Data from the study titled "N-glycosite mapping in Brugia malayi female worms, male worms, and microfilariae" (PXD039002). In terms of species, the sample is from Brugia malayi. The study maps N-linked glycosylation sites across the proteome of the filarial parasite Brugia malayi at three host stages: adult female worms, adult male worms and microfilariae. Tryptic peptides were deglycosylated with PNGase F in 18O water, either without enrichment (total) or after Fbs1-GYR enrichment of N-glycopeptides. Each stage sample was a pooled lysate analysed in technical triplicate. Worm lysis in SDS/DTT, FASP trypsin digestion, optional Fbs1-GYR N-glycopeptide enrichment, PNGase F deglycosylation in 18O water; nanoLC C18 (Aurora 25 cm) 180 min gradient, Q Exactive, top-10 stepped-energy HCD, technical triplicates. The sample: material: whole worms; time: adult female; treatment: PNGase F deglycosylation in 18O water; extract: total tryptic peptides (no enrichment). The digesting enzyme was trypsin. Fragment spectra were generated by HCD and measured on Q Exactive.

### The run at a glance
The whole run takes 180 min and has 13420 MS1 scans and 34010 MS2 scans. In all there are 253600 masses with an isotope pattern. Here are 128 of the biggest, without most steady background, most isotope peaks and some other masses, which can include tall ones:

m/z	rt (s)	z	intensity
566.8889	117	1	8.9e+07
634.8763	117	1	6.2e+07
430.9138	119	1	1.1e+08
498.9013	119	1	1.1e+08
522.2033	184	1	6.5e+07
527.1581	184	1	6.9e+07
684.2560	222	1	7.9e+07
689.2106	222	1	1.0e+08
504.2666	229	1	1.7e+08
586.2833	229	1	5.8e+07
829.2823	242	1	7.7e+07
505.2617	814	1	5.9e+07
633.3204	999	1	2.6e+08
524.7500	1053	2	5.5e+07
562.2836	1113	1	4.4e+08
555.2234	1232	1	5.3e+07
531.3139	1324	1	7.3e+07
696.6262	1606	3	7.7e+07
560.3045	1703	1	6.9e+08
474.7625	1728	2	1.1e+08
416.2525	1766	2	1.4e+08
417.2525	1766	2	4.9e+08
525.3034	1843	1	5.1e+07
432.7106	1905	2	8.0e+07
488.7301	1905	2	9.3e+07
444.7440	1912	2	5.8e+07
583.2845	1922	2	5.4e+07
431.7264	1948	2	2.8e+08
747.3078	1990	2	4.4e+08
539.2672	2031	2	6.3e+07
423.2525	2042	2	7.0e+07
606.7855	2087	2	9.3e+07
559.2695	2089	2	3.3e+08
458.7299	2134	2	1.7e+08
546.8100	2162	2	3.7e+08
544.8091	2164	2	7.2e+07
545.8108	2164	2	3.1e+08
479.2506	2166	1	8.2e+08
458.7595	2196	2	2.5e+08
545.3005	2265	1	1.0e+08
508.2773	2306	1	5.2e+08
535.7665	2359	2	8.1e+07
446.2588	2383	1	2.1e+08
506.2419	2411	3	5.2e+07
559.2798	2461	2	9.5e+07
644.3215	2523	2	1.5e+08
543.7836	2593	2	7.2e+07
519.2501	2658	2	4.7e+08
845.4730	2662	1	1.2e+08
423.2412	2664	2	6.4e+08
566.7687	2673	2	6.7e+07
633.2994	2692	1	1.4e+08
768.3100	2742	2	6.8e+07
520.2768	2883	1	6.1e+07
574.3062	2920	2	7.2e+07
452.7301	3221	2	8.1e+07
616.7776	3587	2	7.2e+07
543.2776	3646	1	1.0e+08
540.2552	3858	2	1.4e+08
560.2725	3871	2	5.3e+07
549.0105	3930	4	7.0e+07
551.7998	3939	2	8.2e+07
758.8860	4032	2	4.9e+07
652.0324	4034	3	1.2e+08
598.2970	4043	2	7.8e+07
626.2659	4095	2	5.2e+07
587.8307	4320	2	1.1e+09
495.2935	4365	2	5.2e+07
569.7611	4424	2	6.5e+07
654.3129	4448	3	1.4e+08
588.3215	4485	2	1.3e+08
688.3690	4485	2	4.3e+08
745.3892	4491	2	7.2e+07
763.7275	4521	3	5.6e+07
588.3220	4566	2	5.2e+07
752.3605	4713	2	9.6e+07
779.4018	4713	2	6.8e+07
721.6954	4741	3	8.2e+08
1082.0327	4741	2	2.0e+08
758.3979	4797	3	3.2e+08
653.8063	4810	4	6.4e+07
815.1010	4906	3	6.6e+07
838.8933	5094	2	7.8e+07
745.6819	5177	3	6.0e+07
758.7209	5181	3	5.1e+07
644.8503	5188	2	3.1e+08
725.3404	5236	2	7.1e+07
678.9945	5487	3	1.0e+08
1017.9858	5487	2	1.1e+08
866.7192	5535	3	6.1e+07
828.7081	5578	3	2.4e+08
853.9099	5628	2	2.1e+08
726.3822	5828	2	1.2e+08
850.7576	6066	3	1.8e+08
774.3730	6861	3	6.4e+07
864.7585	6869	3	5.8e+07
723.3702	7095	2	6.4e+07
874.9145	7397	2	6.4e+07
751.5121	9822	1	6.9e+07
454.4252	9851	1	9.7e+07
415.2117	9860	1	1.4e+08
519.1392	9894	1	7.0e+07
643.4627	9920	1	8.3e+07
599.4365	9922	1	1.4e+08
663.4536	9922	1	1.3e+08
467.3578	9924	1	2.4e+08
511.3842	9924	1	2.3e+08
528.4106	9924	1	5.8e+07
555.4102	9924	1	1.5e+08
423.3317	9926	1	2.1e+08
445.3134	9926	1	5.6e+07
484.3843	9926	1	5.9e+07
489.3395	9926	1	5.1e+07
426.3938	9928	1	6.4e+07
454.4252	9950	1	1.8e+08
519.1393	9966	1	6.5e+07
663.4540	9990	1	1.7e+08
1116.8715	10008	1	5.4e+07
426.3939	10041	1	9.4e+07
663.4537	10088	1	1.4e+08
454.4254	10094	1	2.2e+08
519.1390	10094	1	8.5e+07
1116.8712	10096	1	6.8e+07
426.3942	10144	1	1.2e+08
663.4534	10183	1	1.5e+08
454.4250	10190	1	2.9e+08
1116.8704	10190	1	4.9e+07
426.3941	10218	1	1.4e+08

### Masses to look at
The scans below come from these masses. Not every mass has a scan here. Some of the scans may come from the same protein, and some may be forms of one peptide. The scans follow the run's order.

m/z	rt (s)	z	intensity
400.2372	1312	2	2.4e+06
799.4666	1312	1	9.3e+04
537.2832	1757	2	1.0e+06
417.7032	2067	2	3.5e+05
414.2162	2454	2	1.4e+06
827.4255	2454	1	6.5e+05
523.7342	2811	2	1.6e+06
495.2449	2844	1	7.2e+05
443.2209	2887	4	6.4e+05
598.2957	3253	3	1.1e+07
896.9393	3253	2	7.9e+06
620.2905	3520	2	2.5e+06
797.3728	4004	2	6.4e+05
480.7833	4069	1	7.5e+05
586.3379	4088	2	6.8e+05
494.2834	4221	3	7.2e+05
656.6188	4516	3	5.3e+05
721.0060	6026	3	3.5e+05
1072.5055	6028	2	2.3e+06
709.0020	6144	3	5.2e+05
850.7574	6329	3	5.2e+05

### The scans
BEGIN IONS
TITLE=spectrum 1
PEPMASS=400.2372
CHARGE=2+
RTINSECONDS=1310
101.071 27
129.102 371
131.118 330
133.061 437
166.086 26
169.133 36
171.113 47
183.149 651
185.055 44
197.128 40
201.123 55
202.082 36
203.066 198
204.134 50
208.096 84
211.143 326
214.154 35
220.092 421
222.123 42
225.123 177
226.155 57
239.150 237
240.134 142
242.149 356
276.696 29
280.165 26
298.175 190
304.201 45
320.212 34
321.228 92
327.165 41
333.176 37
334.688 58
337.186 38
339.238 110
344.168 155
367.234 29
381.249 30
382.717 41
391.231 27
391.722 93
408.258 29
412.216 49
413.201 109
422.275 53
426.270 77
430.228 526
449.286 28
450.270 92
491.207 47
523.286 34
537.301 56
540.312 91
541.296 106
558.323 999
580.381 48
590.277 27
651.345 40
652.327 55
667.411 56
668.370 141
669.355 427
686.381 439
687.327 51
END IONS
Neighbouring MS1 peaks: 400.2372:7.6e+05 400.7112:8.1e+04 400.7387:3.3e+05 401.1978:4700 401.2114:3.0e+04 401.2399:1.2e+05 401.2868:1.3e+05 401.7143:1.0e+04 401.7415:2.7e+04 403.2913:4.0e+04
Fragment ions: 558.323 is y5 | 183.149 is internal PI-CO | 430.228 is y4 | 686.381 is y6 | 133.061 is y1 | 669.355 is y6-NH3 | 220.092 is y2 | 242.149 is b2 | 211.143 is internal PI | 203.066 is y2-NH3 | 298.175 is internal PIS | 225.123 is b2-NH3 | 668.370 is y6-H2O | 339.238 is internal KPI | 413.201 is y4-NH3 | 541.296 is y5-NH3 | 391.722 is parent-NH3++ | 450.270 is b4-NH3 | 540.312 is y5-H2O | 426.270 is internal KPIS | 334.688 is y6-H2O++ | 226.155 is internal KP | 667.411 is b6 | 201.123 is internal IS | 412.216 is y4-H2O | 580.381 is b5 | 333.176 is y3 | 202.082 is y2-H2O | 214.154 is a2 | 449.286 is b4-H2O | 101.071 is imm. Q | 391.231 is parent-H2O++ | 280.165 is internal PIS-H2O
Likeliest peptide: IQKPISN
Assignment confidence: secure
From: Calponin-homology (CH) domain-containing protein (Bma-cpn-3, A0A4E9FIT2)

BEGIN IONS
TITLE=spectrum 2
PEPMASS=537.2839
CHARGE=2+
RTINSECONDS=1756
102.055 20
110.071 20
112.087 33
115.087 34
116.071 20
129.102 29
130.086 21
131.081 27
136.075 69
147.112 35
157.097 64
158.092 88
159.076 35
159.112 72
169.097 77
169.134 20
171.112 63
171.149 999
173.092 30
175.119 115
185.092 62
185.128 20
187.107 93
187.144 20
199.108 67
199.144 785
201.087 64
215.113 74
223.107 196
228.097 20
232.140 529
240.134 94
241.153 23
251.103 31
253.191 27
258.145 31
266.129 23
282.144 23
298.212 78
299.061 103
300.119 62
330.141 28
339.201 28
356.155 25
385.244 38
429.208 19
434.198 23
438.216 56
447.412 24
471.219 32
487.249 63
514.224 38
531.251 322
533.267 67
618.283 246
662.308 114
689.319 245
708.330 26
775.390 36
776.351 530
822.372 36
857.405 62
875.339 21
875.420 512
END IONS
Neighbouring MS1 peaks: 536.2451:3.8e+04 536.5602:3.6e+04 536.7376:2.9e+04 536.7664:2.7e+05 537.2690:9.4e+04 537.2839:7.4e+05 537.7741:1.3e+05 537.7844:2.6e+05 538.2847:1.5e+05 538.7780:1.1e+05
Fragment ions: 171.149 is a2 | 199.144 is b2 | 776.351 is y8 | 232.140 is y2 | 875.420 is y9 | 531.251 is y5 | 618.283 is y6 | 689.319 is y7 | 175.119 is y1 | 240.134 is internal VSA-H2O | 187.107 is internal VS | 158.092 is y1-NH3 | 298.212 is b3 | 169.097 is internal VS-H2O | 215.113 is y2-NH3 | 159.112 is internal VS-CO | 157.097 is internal SP-CO | 185.092 is internal SP | 857.405 is y9-H2O | 300.119 is internal PSD | 438.216 is y9++ | 385.244 is b4 | 514.224 is y5-NH3 | 159.076 is internal SA | 112.087 is imm. R-NH3 | 258.145 is internal VSA | 330.141 is y3-NH3 | 131.081 is internal SA-CO | 266.129 is y5++ | 434.198 is y4 | 429.208 is y9-H2O++
Likeliest peptide: VVVSASPSDGR
Assignment confidence: secure
From: Bm5198 (Bm5198, A0A0H5S9X2)

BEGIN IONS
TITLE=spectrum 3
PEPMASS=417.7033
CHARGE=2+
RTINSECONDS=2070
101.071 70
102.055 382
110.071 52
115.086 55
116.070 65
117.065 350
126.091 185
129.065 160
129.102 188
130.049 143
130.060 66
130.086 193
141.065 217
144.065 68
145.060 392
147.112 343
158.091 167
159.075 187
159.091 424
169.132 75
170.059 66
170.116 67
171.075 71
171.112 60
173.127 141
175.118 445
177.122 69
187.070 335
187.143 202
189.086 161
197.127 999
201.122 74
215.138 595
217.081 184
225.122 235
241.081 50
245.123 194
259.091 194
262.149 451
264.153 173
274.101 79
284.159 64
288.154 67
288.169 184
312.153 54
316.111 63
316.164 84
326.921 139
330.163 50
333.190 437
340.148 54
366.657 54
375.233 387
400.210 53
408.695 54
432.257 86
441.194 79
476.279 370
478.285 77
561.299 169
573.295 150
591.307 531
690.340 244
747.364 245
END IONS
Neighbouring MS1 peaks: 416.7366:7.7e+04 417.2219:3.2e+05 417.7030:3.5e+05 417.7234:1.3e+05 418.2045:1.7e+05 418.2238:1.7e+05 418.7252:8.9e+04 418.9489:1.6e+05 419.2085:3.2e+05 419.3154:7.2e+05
Fragment ions: 333.190 is y2 | 159.091 is imm. W | 145.060 is b2 | 102.055 is imm. E | 117.065 is a2 | 147.112 is y1 | 747.364 is y6 | 690.340 is y5 | 130.086 is y1-NH3 | 129.102 is y1-H2O | 561.299 is y4 | 432.257 is y3 | 316.164 is y2-NH3 | 274.101 is b3 | 316.111 is internal GEE | 408.695 is parent-H2O++
Likeliest peptide: SGEEVWK
Assignment confidence: secure
From: Bm5198 (Bm5198, A0A0H5S9X2)

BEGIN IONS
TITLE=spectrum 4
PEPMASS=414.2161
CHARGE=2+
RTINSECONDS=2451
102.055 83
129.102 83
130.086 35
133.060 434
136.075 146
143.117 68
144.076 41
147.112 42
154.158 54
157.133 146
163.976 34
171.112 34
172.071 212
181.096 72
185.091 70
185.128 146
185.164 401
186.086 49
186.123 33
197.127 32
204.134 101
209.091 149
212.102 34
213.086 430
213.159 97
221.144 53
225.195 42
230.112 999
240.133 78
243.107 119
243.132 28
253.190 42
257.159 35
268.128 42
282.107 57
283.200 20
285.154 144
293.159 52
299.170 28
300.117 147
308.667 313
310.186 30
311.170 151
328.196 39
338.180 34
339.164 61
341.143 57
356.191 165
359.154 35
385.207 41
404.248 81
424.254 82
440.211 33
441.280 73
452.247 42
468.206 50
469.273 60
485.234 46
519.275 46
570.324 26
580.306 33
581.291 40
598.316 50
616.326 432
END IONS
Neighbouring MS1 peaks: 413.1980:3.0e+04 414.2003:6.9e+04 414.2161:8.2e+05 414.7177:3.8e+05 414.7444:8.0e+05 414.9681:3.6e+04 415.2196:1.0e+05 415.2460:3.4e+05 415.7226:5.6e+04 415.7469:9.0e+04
Fragment ions: 230.112 is y2 | 133.060 is y1 | 213.086 is y2-NH3 | 356.191 is b4 | 157.133 is a2 | 185.128 is b2 | 285.154 is internal NGI | 243.107 is internal ANG | 102.055 is imm. E | 441.280 is a5 | 339.164 is b4-NH3 | 469.273 is b5 | 341.143 is y3-H2O | 598.316 is b6 | 452.247 is b5-NH3 | 581.291 is b6-NH3 | 328.196 is a4 | 359.154 is y3 | 212.102 is y2-H2O | 338.180 is b4-H2O | 580.306 is b6-H2O | 299.170 is b3 | 570.324 is a6
Likeliest peptide: LANGIEPN
Assignment confidence: secure
From: Calponin-homology (CH) domain-containing protein (Bma-cpn-3, A0A4E9FIT2)

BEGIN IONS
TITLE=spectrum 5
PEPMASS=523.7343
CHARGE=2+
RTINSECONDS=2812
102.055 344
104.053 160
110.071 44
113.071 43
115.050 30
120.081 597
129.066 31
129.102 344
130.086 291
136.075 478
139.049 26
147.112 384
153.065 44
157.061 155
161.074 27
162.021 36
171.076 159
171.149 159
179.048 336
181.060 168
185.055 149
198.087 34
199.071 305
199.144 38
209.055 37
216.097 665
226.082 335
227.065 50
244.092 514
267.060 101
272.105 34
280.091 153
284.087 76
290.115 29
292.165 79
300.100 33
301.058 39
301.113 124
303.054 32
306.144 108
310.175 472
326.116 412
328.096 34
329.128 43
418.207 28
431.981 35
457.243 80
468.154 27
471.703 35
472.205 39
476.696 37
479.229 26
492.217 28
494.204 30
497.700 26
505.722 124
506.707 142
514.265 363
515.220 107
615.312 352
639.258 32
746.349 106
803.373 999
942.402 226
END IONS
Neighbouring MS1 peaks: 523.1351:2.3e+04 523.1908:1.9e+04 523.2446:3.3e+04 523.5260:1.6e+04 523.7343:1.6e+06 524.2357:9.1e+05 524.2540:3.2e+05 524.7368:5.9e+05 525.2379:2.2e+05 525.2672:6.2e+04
Fragment ions: 803.373 is y7 | 216.097 is a2 | 120.081 is imm. F | 244.092 is b2 | 136.075 is imm. Y | 310.175 is y2 | 147.112 is y1 | 514.265 is y4 | 615.312 is y5 | 102.055 is imm. E | 129.102 is y1-H2O | 226.082 is b2-H2O | 130.086 is y1-NH3 | 104.053 is imm. M | 301.113 is b3 | 306.144 is internal TGF | 515.220 is parent-NH3++ | 746.349 is y6 | 457.243 is y3 | 292.165 is y2-H2O | 284.087 is b3-NH3 | 227.065 is b2-NH3 | 272.105 is internal GMT-H2O | 290.115 is internal GMT
Likeliest peptide: NEGMTGFYK
Assignment confidence: secure
From: Phosphate carrier protein, mitochondrial (Bm13762, A0A0H5SBT6)

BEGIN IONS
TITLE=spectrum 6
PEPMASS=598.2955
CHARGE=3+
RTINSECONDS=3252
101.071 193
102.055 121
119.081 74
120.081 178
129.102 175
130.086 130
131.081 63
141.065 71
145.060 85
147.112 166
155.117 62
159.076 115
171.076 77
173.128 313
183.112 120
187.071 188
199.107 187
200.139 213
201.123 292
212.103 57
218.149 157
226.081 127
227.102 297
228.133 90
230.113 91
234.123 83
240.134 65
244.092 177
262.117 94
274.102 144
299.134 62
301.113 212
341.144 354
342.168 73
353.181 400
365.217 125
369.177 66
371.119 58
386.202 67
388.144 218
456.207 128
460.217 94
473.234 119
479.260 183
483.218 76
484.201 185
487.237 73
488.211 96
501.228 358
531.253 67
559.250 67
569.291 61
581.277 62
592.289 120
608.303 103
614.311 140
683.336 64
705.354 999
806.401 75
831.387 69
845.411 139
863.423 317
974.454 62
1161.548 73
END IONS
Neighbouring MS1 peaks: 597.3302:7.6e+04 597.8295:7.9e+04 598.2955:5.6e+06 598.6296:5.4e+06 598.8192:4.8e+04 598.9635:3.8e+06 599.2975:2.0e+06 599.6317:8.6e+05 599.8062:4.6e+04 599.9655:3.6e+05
Fragment ions: 705.354 is y6 | 353.181 is y6++ | 501.228 is b5 | 341.144 is internal PEN | 863.423 is y8 | 173.128 is a2 | 227.102 is internal PE | 201.123 is b2 | 388.144 is internal SGEN | 200.139 is y2-H2O | 301.113 is internal GEN | 101.071 is imm. Q | 187.071 is internal GE | 199.107 is internal TP | 484.201 is b5-NH3 | 479.260 is y4 | 120.081 is imm. F | 244.092 is internal EN | 129.102 is y1-H2O | 147.112 is y1 | 218.149 is y2 | 274.102 is internal SGE | 614.311 is b6 | 845.411 is y8-H2O | 130.086 is y1-NH3 | 226.081 is internal EN-H2O | 365.217 is y3 | 102.055 is imm. E | 183.112 is y3++ | 592.289 is parent-H2O+++ | 473.234 is a5 | 159.076 is internal GT | 608.303 is y5 | 488.211 is internal PENF | 262.117 is internal NF | 230.113 is internal TQ | 228.133 is internal NI | 145.060 is internal SG | 234.123 is internal NF-CO | 483.218 is b5-H2O | 806.401 is y7 | 1161.548 is y11-H2O | 487.237 is y9-H2O++ | 141.065 is internal GT-H2O | 831.387 is y16-H2O++ | 559.250 is internal PENFA | 369.177 is b4-H2O | 240.134 is y4++ | 683.336 is b7-H2O | 131.081 is internal GT-CO | 974.454 is y9-NH3 | 581.277 is y11-H2O++ | 212.103 is internal TQ-H2O
Likeliest peptide: ISGENISTQGTPENFAK
Assignment confidence: secure
From: Calponin-homology (CH) domain-containing protein (Bma-cpn-3, A0A4E9FIT2)

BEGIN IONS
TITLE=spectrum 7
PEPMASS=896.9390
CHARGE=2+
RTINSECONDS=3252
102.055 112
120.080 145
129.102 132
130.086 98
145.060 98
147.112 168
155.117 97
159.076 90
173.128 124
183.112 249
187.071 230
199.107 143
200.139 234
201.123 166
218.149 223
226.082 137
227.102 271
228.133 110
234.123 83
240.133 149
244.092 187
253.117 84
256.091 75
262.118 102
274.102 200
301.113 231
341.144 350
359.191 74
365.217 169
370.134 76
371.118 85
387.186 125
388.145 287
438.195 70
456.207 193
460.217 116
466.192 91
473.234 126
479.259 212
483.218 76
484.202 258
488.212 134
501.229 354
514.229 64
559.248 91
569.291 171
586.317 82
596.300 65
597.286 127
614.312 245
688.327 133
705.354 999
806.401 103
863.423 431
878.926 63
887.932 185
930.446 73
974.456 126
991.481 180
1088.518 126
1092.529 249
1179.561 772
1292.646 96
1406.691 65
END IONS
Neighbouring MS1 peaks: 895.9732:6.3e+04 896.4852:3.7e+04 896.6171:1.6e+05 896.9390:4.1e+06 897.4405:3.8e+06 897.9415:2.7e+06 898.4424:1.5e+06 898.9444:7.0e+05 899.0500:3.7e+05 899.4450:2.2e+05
Same neutral mass as scan 6, at another charge and at about the same time. The peaks in common include that scan's b6, y1, y2, y3, y4, y6, y7 and y8.
Fragment ions: 705.354 is y6 | 1179.561 is y11 | 863.423 is y8 | 501.229 is b5 | 341.144 is internal PEN | 388.145 is internal SGEN | 227.102 is internal PE | 484.202 is b5-NH3 | 1092.529 is y10 | 183.112 is b2-H2O | 614.312 is b6 | 200.139 is y2-H2O | 301.113 is internal GEN | 187.071 is internal GE | 218.149 is y2 | 479.259 is y4 | 274.102 is internal SGE | 244.092 is internal EN | 887.932 is parent-H2O++ | 991.481 is y9 | 365.217 is y3 | 147.112 is y1 | 201.123 is b2 | 240.133 is b3-H2O | 120.080 is imm. F | 199.107 is internal TP | 226.082 is internal EN-H2O | 488.212 is internal PENF | 688.327 is y6-NH3 | 129.102 is y1-H2O | 597.286 is b6-NH3 | 1088.518 is b11 | 974.456 is y9-NH3 | 473.234 is a5 | 387.186 is b4 | 173.128 is a2 | 102.055 is imm. E | 228.133 is internal NI | 806.401 is y7 | 262.118 is internal NF | 145.060 is internal SG | 130.086 is y1-NH3 | 1292.646 is y12 | 559.248 is internal PENFA | 159.076 is internal GT | 234.123 is internal NF-CO | 586.317 is a6 | 483.218 is b5-H2O | 256.091 is internal SGE-H2O | 359.191 is a4 | 930.446 is b9 | 596.300 is b6-H2O | 1406.691 is y13
Likeliest peptide: ISGENISTQGTPENFAK
Assignment confidence: secure
From: Calponin-homology (CH) domain-containing protein (Bma-cpn-3, A0A4E9FIT2)

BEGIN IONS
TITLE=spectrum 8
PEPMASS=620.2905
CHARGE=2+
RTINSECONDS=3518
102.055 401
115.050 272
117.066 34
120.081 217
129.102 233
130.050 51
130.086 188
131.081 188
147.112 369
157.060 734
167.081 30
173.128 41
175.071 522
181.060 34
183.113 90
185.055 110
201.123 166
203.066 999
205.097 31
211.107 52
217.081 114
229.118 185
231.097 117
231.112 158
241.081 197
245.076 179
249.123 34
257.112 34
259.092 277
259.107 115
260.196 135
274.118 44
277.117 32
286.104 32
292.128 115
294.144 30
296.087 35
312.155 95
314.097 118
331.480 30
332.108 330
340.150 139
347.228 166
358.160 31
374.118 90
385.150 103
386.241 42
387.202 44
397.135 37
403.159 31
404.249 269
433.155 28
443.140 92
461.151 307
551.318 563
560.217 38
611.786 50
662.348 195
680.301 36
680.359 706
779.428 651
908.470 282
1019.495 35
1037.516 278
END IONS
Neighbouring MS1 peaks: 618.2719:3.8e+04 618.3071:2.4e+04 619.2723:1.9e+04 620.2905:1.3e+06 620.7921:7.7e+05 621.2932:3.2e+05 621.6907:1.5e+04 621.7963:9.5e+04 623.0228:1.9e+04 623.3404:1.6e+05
Fragment ions: 203.066 is b2 | 680.359 is y6 | 779.428 is y7 | 551.318 is y5 | 175.071 is a2 | 102.055 is imm. E | 147.112 is y1 | 332.108 is b3 | 461.151 is b4 | 908.470 is y8 | 1037.516 is y9 | 259.092 is internal EE | 404.249 is y4 | 129.102 is y1-H2O | 120.081 is imm. F | 241.081 is internal EE-H2O | 662.348 is y6-H2O | 130.086 is y1-NH3 | 229.118 is internal EV | 245.076 is internal DE | 347.228 is y3 | 201.123 is internal SL | 340.150 is internal EEV-H2O | 260.196 is y2 | 314.097 is b3-H2O | 231.097 is internal EE-CO | 259.107 is internal EF-H2O | 292.128 is internal FGS | 217.081 is internal DE-CO | 185.055 is b2-H2O | 443.140 is b4-H2O | 374.118 is internal DEE | 183.113 is internal SL-H2O | 211.107 is internal EV-H2O | 274.118 is internal FGS-H2O | 386.241 is y4-H2O | 173.128 is internal SL-CO | 560.217 is b5 | 1019.495 is y9-H2O | 249.123 is internal EF-CO | 277.117 is internal EF | 358.160 is internal EEV | 205.097 is internal FG | 433.155 is a4
Likeliest peptide: SDEEVEFGSLK
Assignment confidence: secure
From: Phosphate carrier protein, mitochondrial (Bm13762, A0A0H5SBT6)

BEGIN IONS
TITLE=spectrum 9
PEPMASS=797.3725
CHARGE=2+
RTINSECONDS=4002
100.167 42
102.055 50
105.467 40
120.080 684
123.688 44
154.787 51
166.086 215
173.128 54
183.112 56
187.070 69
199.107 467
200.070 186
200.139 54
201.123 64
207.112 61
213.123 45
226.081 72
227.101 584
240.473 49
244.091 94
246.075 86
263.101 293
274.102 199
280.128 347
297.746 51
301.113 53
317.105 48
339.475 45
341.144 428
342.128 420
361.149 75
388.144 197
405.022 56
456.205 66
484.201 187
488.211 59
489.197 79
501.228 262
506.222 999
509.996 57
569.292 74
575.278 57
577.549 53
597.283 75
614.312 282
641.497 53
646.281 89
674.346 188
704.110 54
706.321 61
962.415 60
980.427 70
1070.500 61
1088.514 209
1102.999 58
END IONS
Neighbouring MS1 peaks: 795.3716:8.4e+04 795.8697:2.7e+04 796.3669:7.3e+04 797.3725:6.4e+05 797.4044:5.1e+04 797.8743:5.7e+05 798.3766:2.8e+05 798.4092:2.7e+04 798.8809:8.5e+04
Against scan 7, the neutral mass is about 199.13 Da lighter. Recurring here: scan 7's b2, b5, b6 and b11. Moved by the same mass: that scan's y3 to 166.086 (y1 here), y4 to 280.128 (y2 here), y6 to 506.222 (y4 here), y11 to 980.427 (y9 here).
Fragment ions: 506.222 is y4 | 120.080 is imm. F | 227.101 is internal PE | 199.107 is internal TP | 341.144 is internal PEN | 280.128 is y2 | 263.101 is y2-NH3 | 614.312 is b6 | 501.228 is b5 | 166.086 is y1 | 1088.514 is b11 | 274.102 is internal SGE | 388.144 is internal SGEN | 484.201 is b5-NH3 | 244.091 is internal EN | 646.281 is y6-H2O | 489.197 is y4-NH3 | 597.283 is b6-NH3 | 226.081 is internal EN-H2O | 980.427 is y9 | 187.070 is internal GE | 201.123 is b2 | 1070.500 is b11-H2O | 962.415 is y9-H2O | 488.211 is y4-H2O | 183.112 is b2-H2O | 173.128 is a2 | 301.113 is internal GEN | 102.055 is imm. E
Likeliest peptide: ISGENISTQGTPENF
Assignment confidence: probable
From: Calponin-homology (CH) domain-containing protein (Bma-cpn-3, A0A4E9FIT2)

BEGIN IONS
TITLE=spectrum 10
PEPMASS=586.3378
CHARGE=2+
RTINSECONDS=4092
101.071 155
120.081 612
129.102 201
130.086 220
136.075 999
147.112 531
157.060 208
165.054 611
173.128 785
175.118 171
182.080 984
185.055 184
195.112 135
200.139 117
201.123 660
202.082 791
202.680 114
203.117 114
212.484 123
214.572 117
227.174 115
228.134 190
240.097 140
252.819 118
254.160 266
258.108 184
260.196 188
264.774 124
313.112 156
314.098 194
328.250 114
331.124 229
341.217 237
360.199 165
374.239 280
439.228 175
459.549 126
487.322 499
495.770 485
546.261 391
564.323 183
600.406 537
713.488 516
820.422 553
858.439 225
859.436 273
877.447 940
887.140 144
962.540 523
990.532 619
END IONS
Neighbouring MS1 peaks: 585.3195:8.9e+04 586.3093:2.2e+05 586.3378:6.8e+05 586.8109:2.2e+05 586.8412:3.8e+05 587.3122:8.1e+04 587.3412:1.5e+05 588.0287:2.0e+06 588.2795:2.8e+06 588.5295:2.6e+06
Fragment ions: 202.082 is b2 | 600.406 is y5 | 147.112 is y1 | 713.488 is y6 | 487.322 is y4 | 374.239 is y3 | 341.217 is internal ILN | 331.124 is b3 | 130.086 is y1-NH3 | 129.102 is y1-H2O | 314.098 is b3-NH3 | 260.196 is y2 | 185.055 is b2-NH3 | 313.112 is b3-H2O | 101.071 is imm. Q
Likeliest peptide: SNEQLILNLK
Assignment confidence: secure
From: Bm5198 (Bm5198, A0A0H5S9X2)

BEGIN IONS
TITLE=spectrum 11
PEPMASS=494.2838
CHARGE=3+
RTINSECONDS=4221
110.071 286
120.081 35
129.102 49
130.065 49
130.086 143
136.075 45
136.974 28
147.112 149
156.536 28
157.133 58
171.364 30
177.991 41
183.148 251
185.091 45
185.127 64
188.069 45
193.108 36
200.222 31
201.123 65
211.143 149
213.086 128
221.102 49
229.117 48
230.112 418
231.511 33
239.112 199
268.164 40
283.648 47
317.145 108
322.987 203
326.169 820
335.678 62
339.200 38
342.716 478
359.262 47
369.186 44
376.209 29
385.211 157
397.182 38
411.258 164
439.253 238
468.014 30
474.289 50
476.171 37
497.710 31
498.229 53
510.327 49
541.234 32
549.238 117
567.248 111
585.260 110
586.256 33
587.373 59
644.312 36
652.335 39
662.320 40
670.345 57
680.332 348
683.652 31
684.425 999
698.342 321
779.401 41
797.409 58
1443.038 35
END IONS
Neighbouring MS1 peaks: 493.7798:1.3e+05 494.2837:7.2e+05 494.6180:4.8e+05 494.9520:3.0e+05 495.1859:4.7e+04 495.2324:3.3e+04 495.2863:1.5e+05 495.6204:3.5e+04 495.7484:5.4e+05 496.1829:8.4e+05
Fragment ions: 684.425 is y6 | 326.169 is internal PLD | 342.716 is y6++ | 680.332 is b7-H2O | 698.342 is b7 | 110.071 is imm. H | 183.148 is internal PL-CO | 439.253 is internal PLDL | 239.112 is internal TH | 211.143 is internal PL | 147.112 is y1 | 130.086 is y1-NH3 | 567.248 is b6-H2O | 585.260 is b6 | 201.123 is internal SI | 587.373 is y5 | 797.409 is b8 | 670.345 is a7 | 498.229 is b5 | 474.289 is y4 | 221.102 is internal TH-H2O | 129.102 is y1-H2O | 229.117 is internal LD | 359.262 is y3 | 369.186 is a4 | 779.401 is b8-H2O | 397.182 is b4
Likeliest peptide: GTTHTSIVPLDLVK
Assignment confidence: secure
From: Phosphate carrier protein, mitochondrial (Bm13762, A0A0H5SBT6)

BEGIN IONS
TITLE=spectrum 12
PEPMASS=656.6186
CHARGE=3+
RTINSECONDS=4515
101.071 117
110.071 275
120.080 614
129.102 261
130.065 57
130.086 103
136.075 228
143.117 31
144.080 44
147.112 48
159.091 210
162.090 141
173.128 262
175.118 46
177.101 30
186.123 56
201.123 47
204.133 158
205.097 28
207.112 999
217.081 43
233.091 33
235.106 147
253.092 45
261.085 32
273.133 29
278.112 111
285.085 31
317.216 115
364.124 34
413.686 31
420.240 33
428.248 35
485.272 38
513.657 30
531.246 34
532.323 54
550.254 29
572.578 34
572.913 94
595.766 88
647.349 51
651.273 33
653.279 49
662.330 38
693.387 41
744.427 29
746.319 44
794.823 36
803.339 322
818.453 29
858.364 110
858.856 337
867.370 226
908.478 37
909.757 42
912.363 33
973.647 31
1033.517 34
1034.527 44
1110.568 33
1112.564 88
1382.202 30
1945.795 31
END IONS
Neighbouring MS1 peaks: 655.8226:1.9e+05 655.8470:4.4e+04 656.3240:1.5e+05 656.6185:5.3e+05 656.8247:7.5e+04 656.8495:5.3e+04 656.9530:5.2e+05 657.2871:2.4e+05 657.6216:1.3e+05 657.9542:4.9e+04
Fragment ions: 207.112 is a2 | 120.080 is imm. F | 858.856 is y14-NH3++ | 803.339 is y13++ | 110.071 is imm. H | 129.102 is y1-H2O | 867.370 is y14++ | 159.091 is imm. W | 204.133 is y2 | 235.106 is b2 | 101.071 is imm. Q | 317.216 is y3 | 858.364 is y14-H2O++ | 130.086 is y1-NH3 | 595.766 is y10++ | 186.123 is y2-H2O | 653.279 is y11++ | 147.112 is y1 | 253.092 is internal HD | 746.319 is y12++ | 217.081 is internal SE | 662.330 is y6 | 794.823 is y13-NH3++ | 428.248 is y4-H2O | 531.246 is y9++
Likeliest peptide: SFQNWDEHDFSEELGK
Assignment confidence: secure
From: Bm5198 (Bm5198, A0A0H5S9X2)

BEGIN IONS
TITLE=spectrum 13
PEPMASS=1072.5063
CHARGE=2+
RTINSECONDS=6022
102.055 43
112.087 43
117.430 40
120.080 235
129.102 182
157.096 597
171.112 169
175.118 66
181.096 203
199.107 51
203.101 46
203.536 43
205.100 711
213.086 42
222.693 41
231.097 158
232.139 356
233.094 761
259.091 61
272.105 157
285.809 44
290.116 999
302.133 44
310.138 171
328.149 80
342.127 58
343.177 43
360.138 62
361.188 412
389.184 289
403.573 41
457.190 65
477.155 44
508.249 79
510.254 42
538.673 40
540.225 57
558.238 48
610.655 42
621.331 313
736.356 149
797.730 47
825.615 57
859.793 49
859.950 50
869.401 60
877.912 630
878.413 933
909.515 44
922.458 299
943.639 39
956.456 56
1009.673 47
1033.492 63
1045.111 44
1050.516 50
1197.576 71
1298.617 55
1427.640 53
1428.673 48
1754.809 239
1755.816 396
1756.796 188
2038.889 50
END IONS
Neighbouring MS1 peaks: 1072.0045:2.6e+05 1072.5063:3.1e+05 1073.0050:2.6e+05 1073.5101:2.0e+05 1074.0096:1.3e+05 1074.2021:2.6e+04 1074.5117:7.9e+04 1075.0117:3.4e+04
Fragment ions: 290.116 is b3 | 878.413 is y15++ M+1 | 233.094 is b2 | 205.100 is a2 | 877.912 is y15++ | 157.096 is internal GV | 361.188 is a4 | 1755.816 is y15 M+1 | 232.139 is y2 | 621.331 is y5 | 922.458 is y8 | 389.184 is b4 | 1754.809 is y15 | 120.080 is imm. F | 181.096 is internal PT-H2O | 129.102 is internal GV-CO | 310.138 is internal PTE-H2O | 171.112 is internal PT-CO | 231.097 is internal TE | 272.105 is b3-H2O | 736.356 is y6 | 328.149 is internal PTE | 508.249 is y4 | 1197.576 is y10 | 175.118 is y1 | 457.190 is internal PTEE | 1033.492 is y9-NH3 | 360.138 is internal TEE | 259.091 is internal EE | 869.401 is y15-NH3++ | 342.127 is internal TEE-H2O | 199.107 is internal PT | 1050.516 is y9 | 558.238 is internal PTEET | 203.101 is internal TE-CO | 302.133 is internal SVD | 102.055 is imm. E | 112.087 is imm. R-NH3 | 213.086 is internal TE-H2O
Likeliest peptide: TMGVPTEETFQSVDLFEGR via the M+1 peak
Assignment confidence: secure
From: Calponin-homology (CH) domain-containing protein (Bma-cpn-3, A0A4E9FIT2)

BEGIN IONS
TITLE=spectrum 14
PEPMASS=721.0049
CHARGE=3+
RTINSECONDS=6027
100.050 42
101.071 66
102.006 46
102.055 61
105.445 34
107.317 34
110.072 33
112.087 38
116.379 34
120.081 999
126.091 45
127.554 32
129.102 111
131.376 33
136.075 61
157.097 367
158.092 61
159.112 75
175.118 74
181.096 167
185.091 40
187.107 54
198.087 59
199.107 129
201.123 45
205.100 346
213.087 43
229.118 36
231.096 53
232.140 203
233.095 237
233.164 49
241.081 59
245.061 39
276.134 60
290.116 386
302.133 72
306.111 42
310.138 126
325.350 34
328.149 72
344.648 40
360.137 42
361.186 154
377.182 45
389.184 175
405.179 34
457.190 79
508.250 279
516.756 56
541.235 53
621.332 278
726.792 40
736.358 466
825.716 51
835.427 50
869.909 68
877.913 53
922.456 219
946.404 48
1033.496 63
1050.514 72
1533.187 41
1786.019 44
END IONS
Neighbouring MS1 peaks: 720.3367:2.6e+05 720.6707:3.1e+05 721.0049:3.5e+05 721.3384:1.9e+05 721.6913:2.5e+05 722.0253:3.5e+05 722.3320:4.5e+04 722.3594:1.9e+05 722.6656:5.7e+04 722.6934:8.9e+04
Fragment ions: 120.081 is imm. F | 736.358 is y6 | 290.116 is b3 | 157.097 is internal GV | 205.100 is a2 | 508.250 is y4 | 621.332 is y5 | 233.095 is b2 | 922.456 is y8 | 232.140 is y2 | 389.184 is b4 | 181.096 is y3++ | 361.186 is y3 | 129.102 is internal GV-CO | 159.112 is internal SV-CO | 175.118 is y1 | 302.133 is internal SVD | 1050.514 is y9 | 101.071 is imm. Q | 1033.496 is y9-NH3 | 158.092 is y1-NH3 | 102.055 is imm. E | 276.134 is internal FQ | 516.756 is y9-H2O++ | 187.107 is internal SV | 231.096 is internal TE | 835.427 is y7 | 201.123 is internal DL-CO | 377.182 is internal TFQ | 213.087 is internal TE-H2O | 360.137 is internal TEE | 112.087 is imm. R-NH3 | 229.118 is internal DL
Likeliest peptide: TMGVP[+15.9949]TEETFQSVDLFEGR via the M+2 peak
Assignment confidence: probable
Next best: TM[+15.9949]GVPTEETFQSVDLFEGR via the M+2 peak, outside chance
The doubt is over which residue is modified.
From: Calponin-homology (CH) domain-containing protein (Bma-cpn-3, A0A4E9FIT2)

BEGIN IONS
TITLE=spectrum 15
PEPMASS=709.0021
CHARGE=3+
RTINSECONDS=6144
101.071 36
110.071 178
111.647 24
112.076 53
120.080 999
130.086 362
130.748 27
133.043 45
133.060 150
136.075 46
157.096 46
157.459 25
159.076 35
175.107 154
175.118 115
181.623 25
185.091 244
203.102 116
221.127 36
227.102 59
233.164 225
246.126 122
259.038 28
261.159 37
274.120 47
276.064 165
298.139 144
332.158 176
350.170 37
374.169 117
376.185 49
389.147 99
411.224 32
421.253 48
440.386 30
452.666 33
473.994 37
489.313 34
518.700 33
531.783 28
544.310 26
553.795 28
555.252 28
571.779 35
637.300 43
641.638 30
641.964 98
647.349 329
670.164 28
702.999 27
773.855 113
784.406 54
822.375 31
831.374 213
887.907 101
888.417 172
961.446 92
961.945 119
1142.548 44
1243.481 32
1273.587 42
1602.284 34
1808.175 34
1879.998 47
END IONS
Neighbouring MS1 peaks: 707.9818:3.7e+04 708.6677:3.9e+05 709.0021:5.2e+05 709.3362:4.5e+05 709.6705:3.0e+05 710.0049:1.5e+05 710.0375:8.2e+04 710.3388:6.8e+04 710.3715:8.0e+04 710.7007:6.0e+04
Fragment ions: none made
Likeliest peptide: unidentified

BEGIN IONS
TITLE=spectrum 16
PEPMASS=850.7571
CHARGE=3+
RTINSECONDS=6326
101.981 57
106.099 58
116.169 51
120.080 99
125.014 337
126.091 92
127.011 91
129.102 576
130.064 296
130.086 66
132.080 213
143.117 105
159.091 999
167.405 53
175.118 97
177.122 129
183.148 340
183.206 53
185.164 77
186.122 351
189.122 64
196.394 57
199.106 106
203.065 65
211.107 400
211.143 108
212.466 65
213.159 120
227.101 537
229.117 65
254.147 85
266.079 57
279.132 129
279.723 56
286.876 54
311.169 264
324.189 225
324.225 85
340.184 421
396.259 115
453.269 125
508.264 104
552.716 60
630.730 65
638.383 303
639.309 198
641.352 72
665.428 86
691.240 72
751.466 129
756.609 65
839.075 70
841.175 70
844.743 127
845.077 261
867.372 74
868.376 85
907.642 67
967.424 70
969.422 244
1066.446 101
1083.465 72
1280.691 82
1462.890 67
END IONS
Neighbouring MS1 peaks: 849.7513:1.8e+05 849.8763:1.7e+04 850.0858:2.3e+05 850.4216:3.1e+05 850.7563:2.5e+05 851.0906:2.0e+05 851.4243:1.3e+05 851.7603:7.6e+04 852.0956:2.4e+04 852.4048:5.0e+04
Fragment ions: none made
Likeliest peptide: unknown

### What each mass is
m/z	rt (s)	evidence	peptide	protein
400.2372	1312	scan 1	IQKPISN	Bma-cpn-3
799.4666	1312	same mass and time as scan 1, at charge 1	IQKPISN	Bma-cpn-3
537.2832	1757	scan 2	VVVSASPSDGR	Bm5198 (A0A0H5S9X2)
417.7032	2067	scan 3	SGEEVWK	Bm5198 (A0A0H5S9X2)
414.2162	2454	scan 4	LANGIEPN	Bma-cpn-3
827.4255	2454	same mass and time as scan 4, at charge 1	LANGIEPN	Bma-cpn-3
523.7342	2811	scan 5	NEGMTGFYK	Phosphate carrier protein, mitochondrial (A0A0H5SBT6)
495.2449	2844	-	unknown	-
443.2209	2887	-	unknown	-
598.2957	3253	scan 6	ISGENISTQGTPENFAK	Bma-cpn-3
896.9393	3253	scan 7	ISGENISTQGTPENFAK	Bma-cpn-3
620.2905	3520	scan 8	SDEEVEFGSLK	Phosphate carrier protein, mitochondrial (A0A0H5SBT6)
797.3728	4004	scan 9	ISGENISTQGTPENF	Bma-cpn-3
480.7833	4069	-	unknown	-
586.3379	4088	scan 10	SNEQLILNLK	Bm5198 (A0A0H5S9X2)
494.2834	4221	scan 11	GTTHTSIVPLDLVK	Phosphate carrier protein, mitochondrial (A0A0H5SBT6)
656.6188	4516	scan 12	SFQNWDEHDFSEELGK	Bm5198 (A0A0H5S9X2)
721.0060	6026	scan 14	TMGVP[+15.9949]TEETFQSVDLFEGR via the M+2 peak (site uncertain)	Bma-cpn-3
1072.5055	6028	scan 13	TMGVPTEETFQSVDLFEGR via the M+1 peak	Bma-cpn-3
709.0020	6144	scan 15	unknown	-
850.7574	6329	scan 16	unknown	-

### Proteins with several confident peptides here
- Scans 1, 4, 6, 7, 9, 13 and 14: 5 peptides of Calponin-homology (CH) domain-containing protein (Bma-cpn-3, A0A4E9FIT2). These scans cover residues 37-53, 64-71, 76-82 and 98-116 of its 154 residues.
- Scans 2, 3, 10 and 12: 4 peptides of Bm5198 (Bm5198, A0A0H5S9X2). These scans cover residues 254-260, 372-381, 408-423 and 515-525 of its 582 residues.
- Scans 5, 8 and 11: 3 peptides of Phosphate carrier protein, mitochondrial (Bm13762, A0A0H5SBT6). These scans cover residues 69-79, 93-106 and 226-234 of its 380 residues.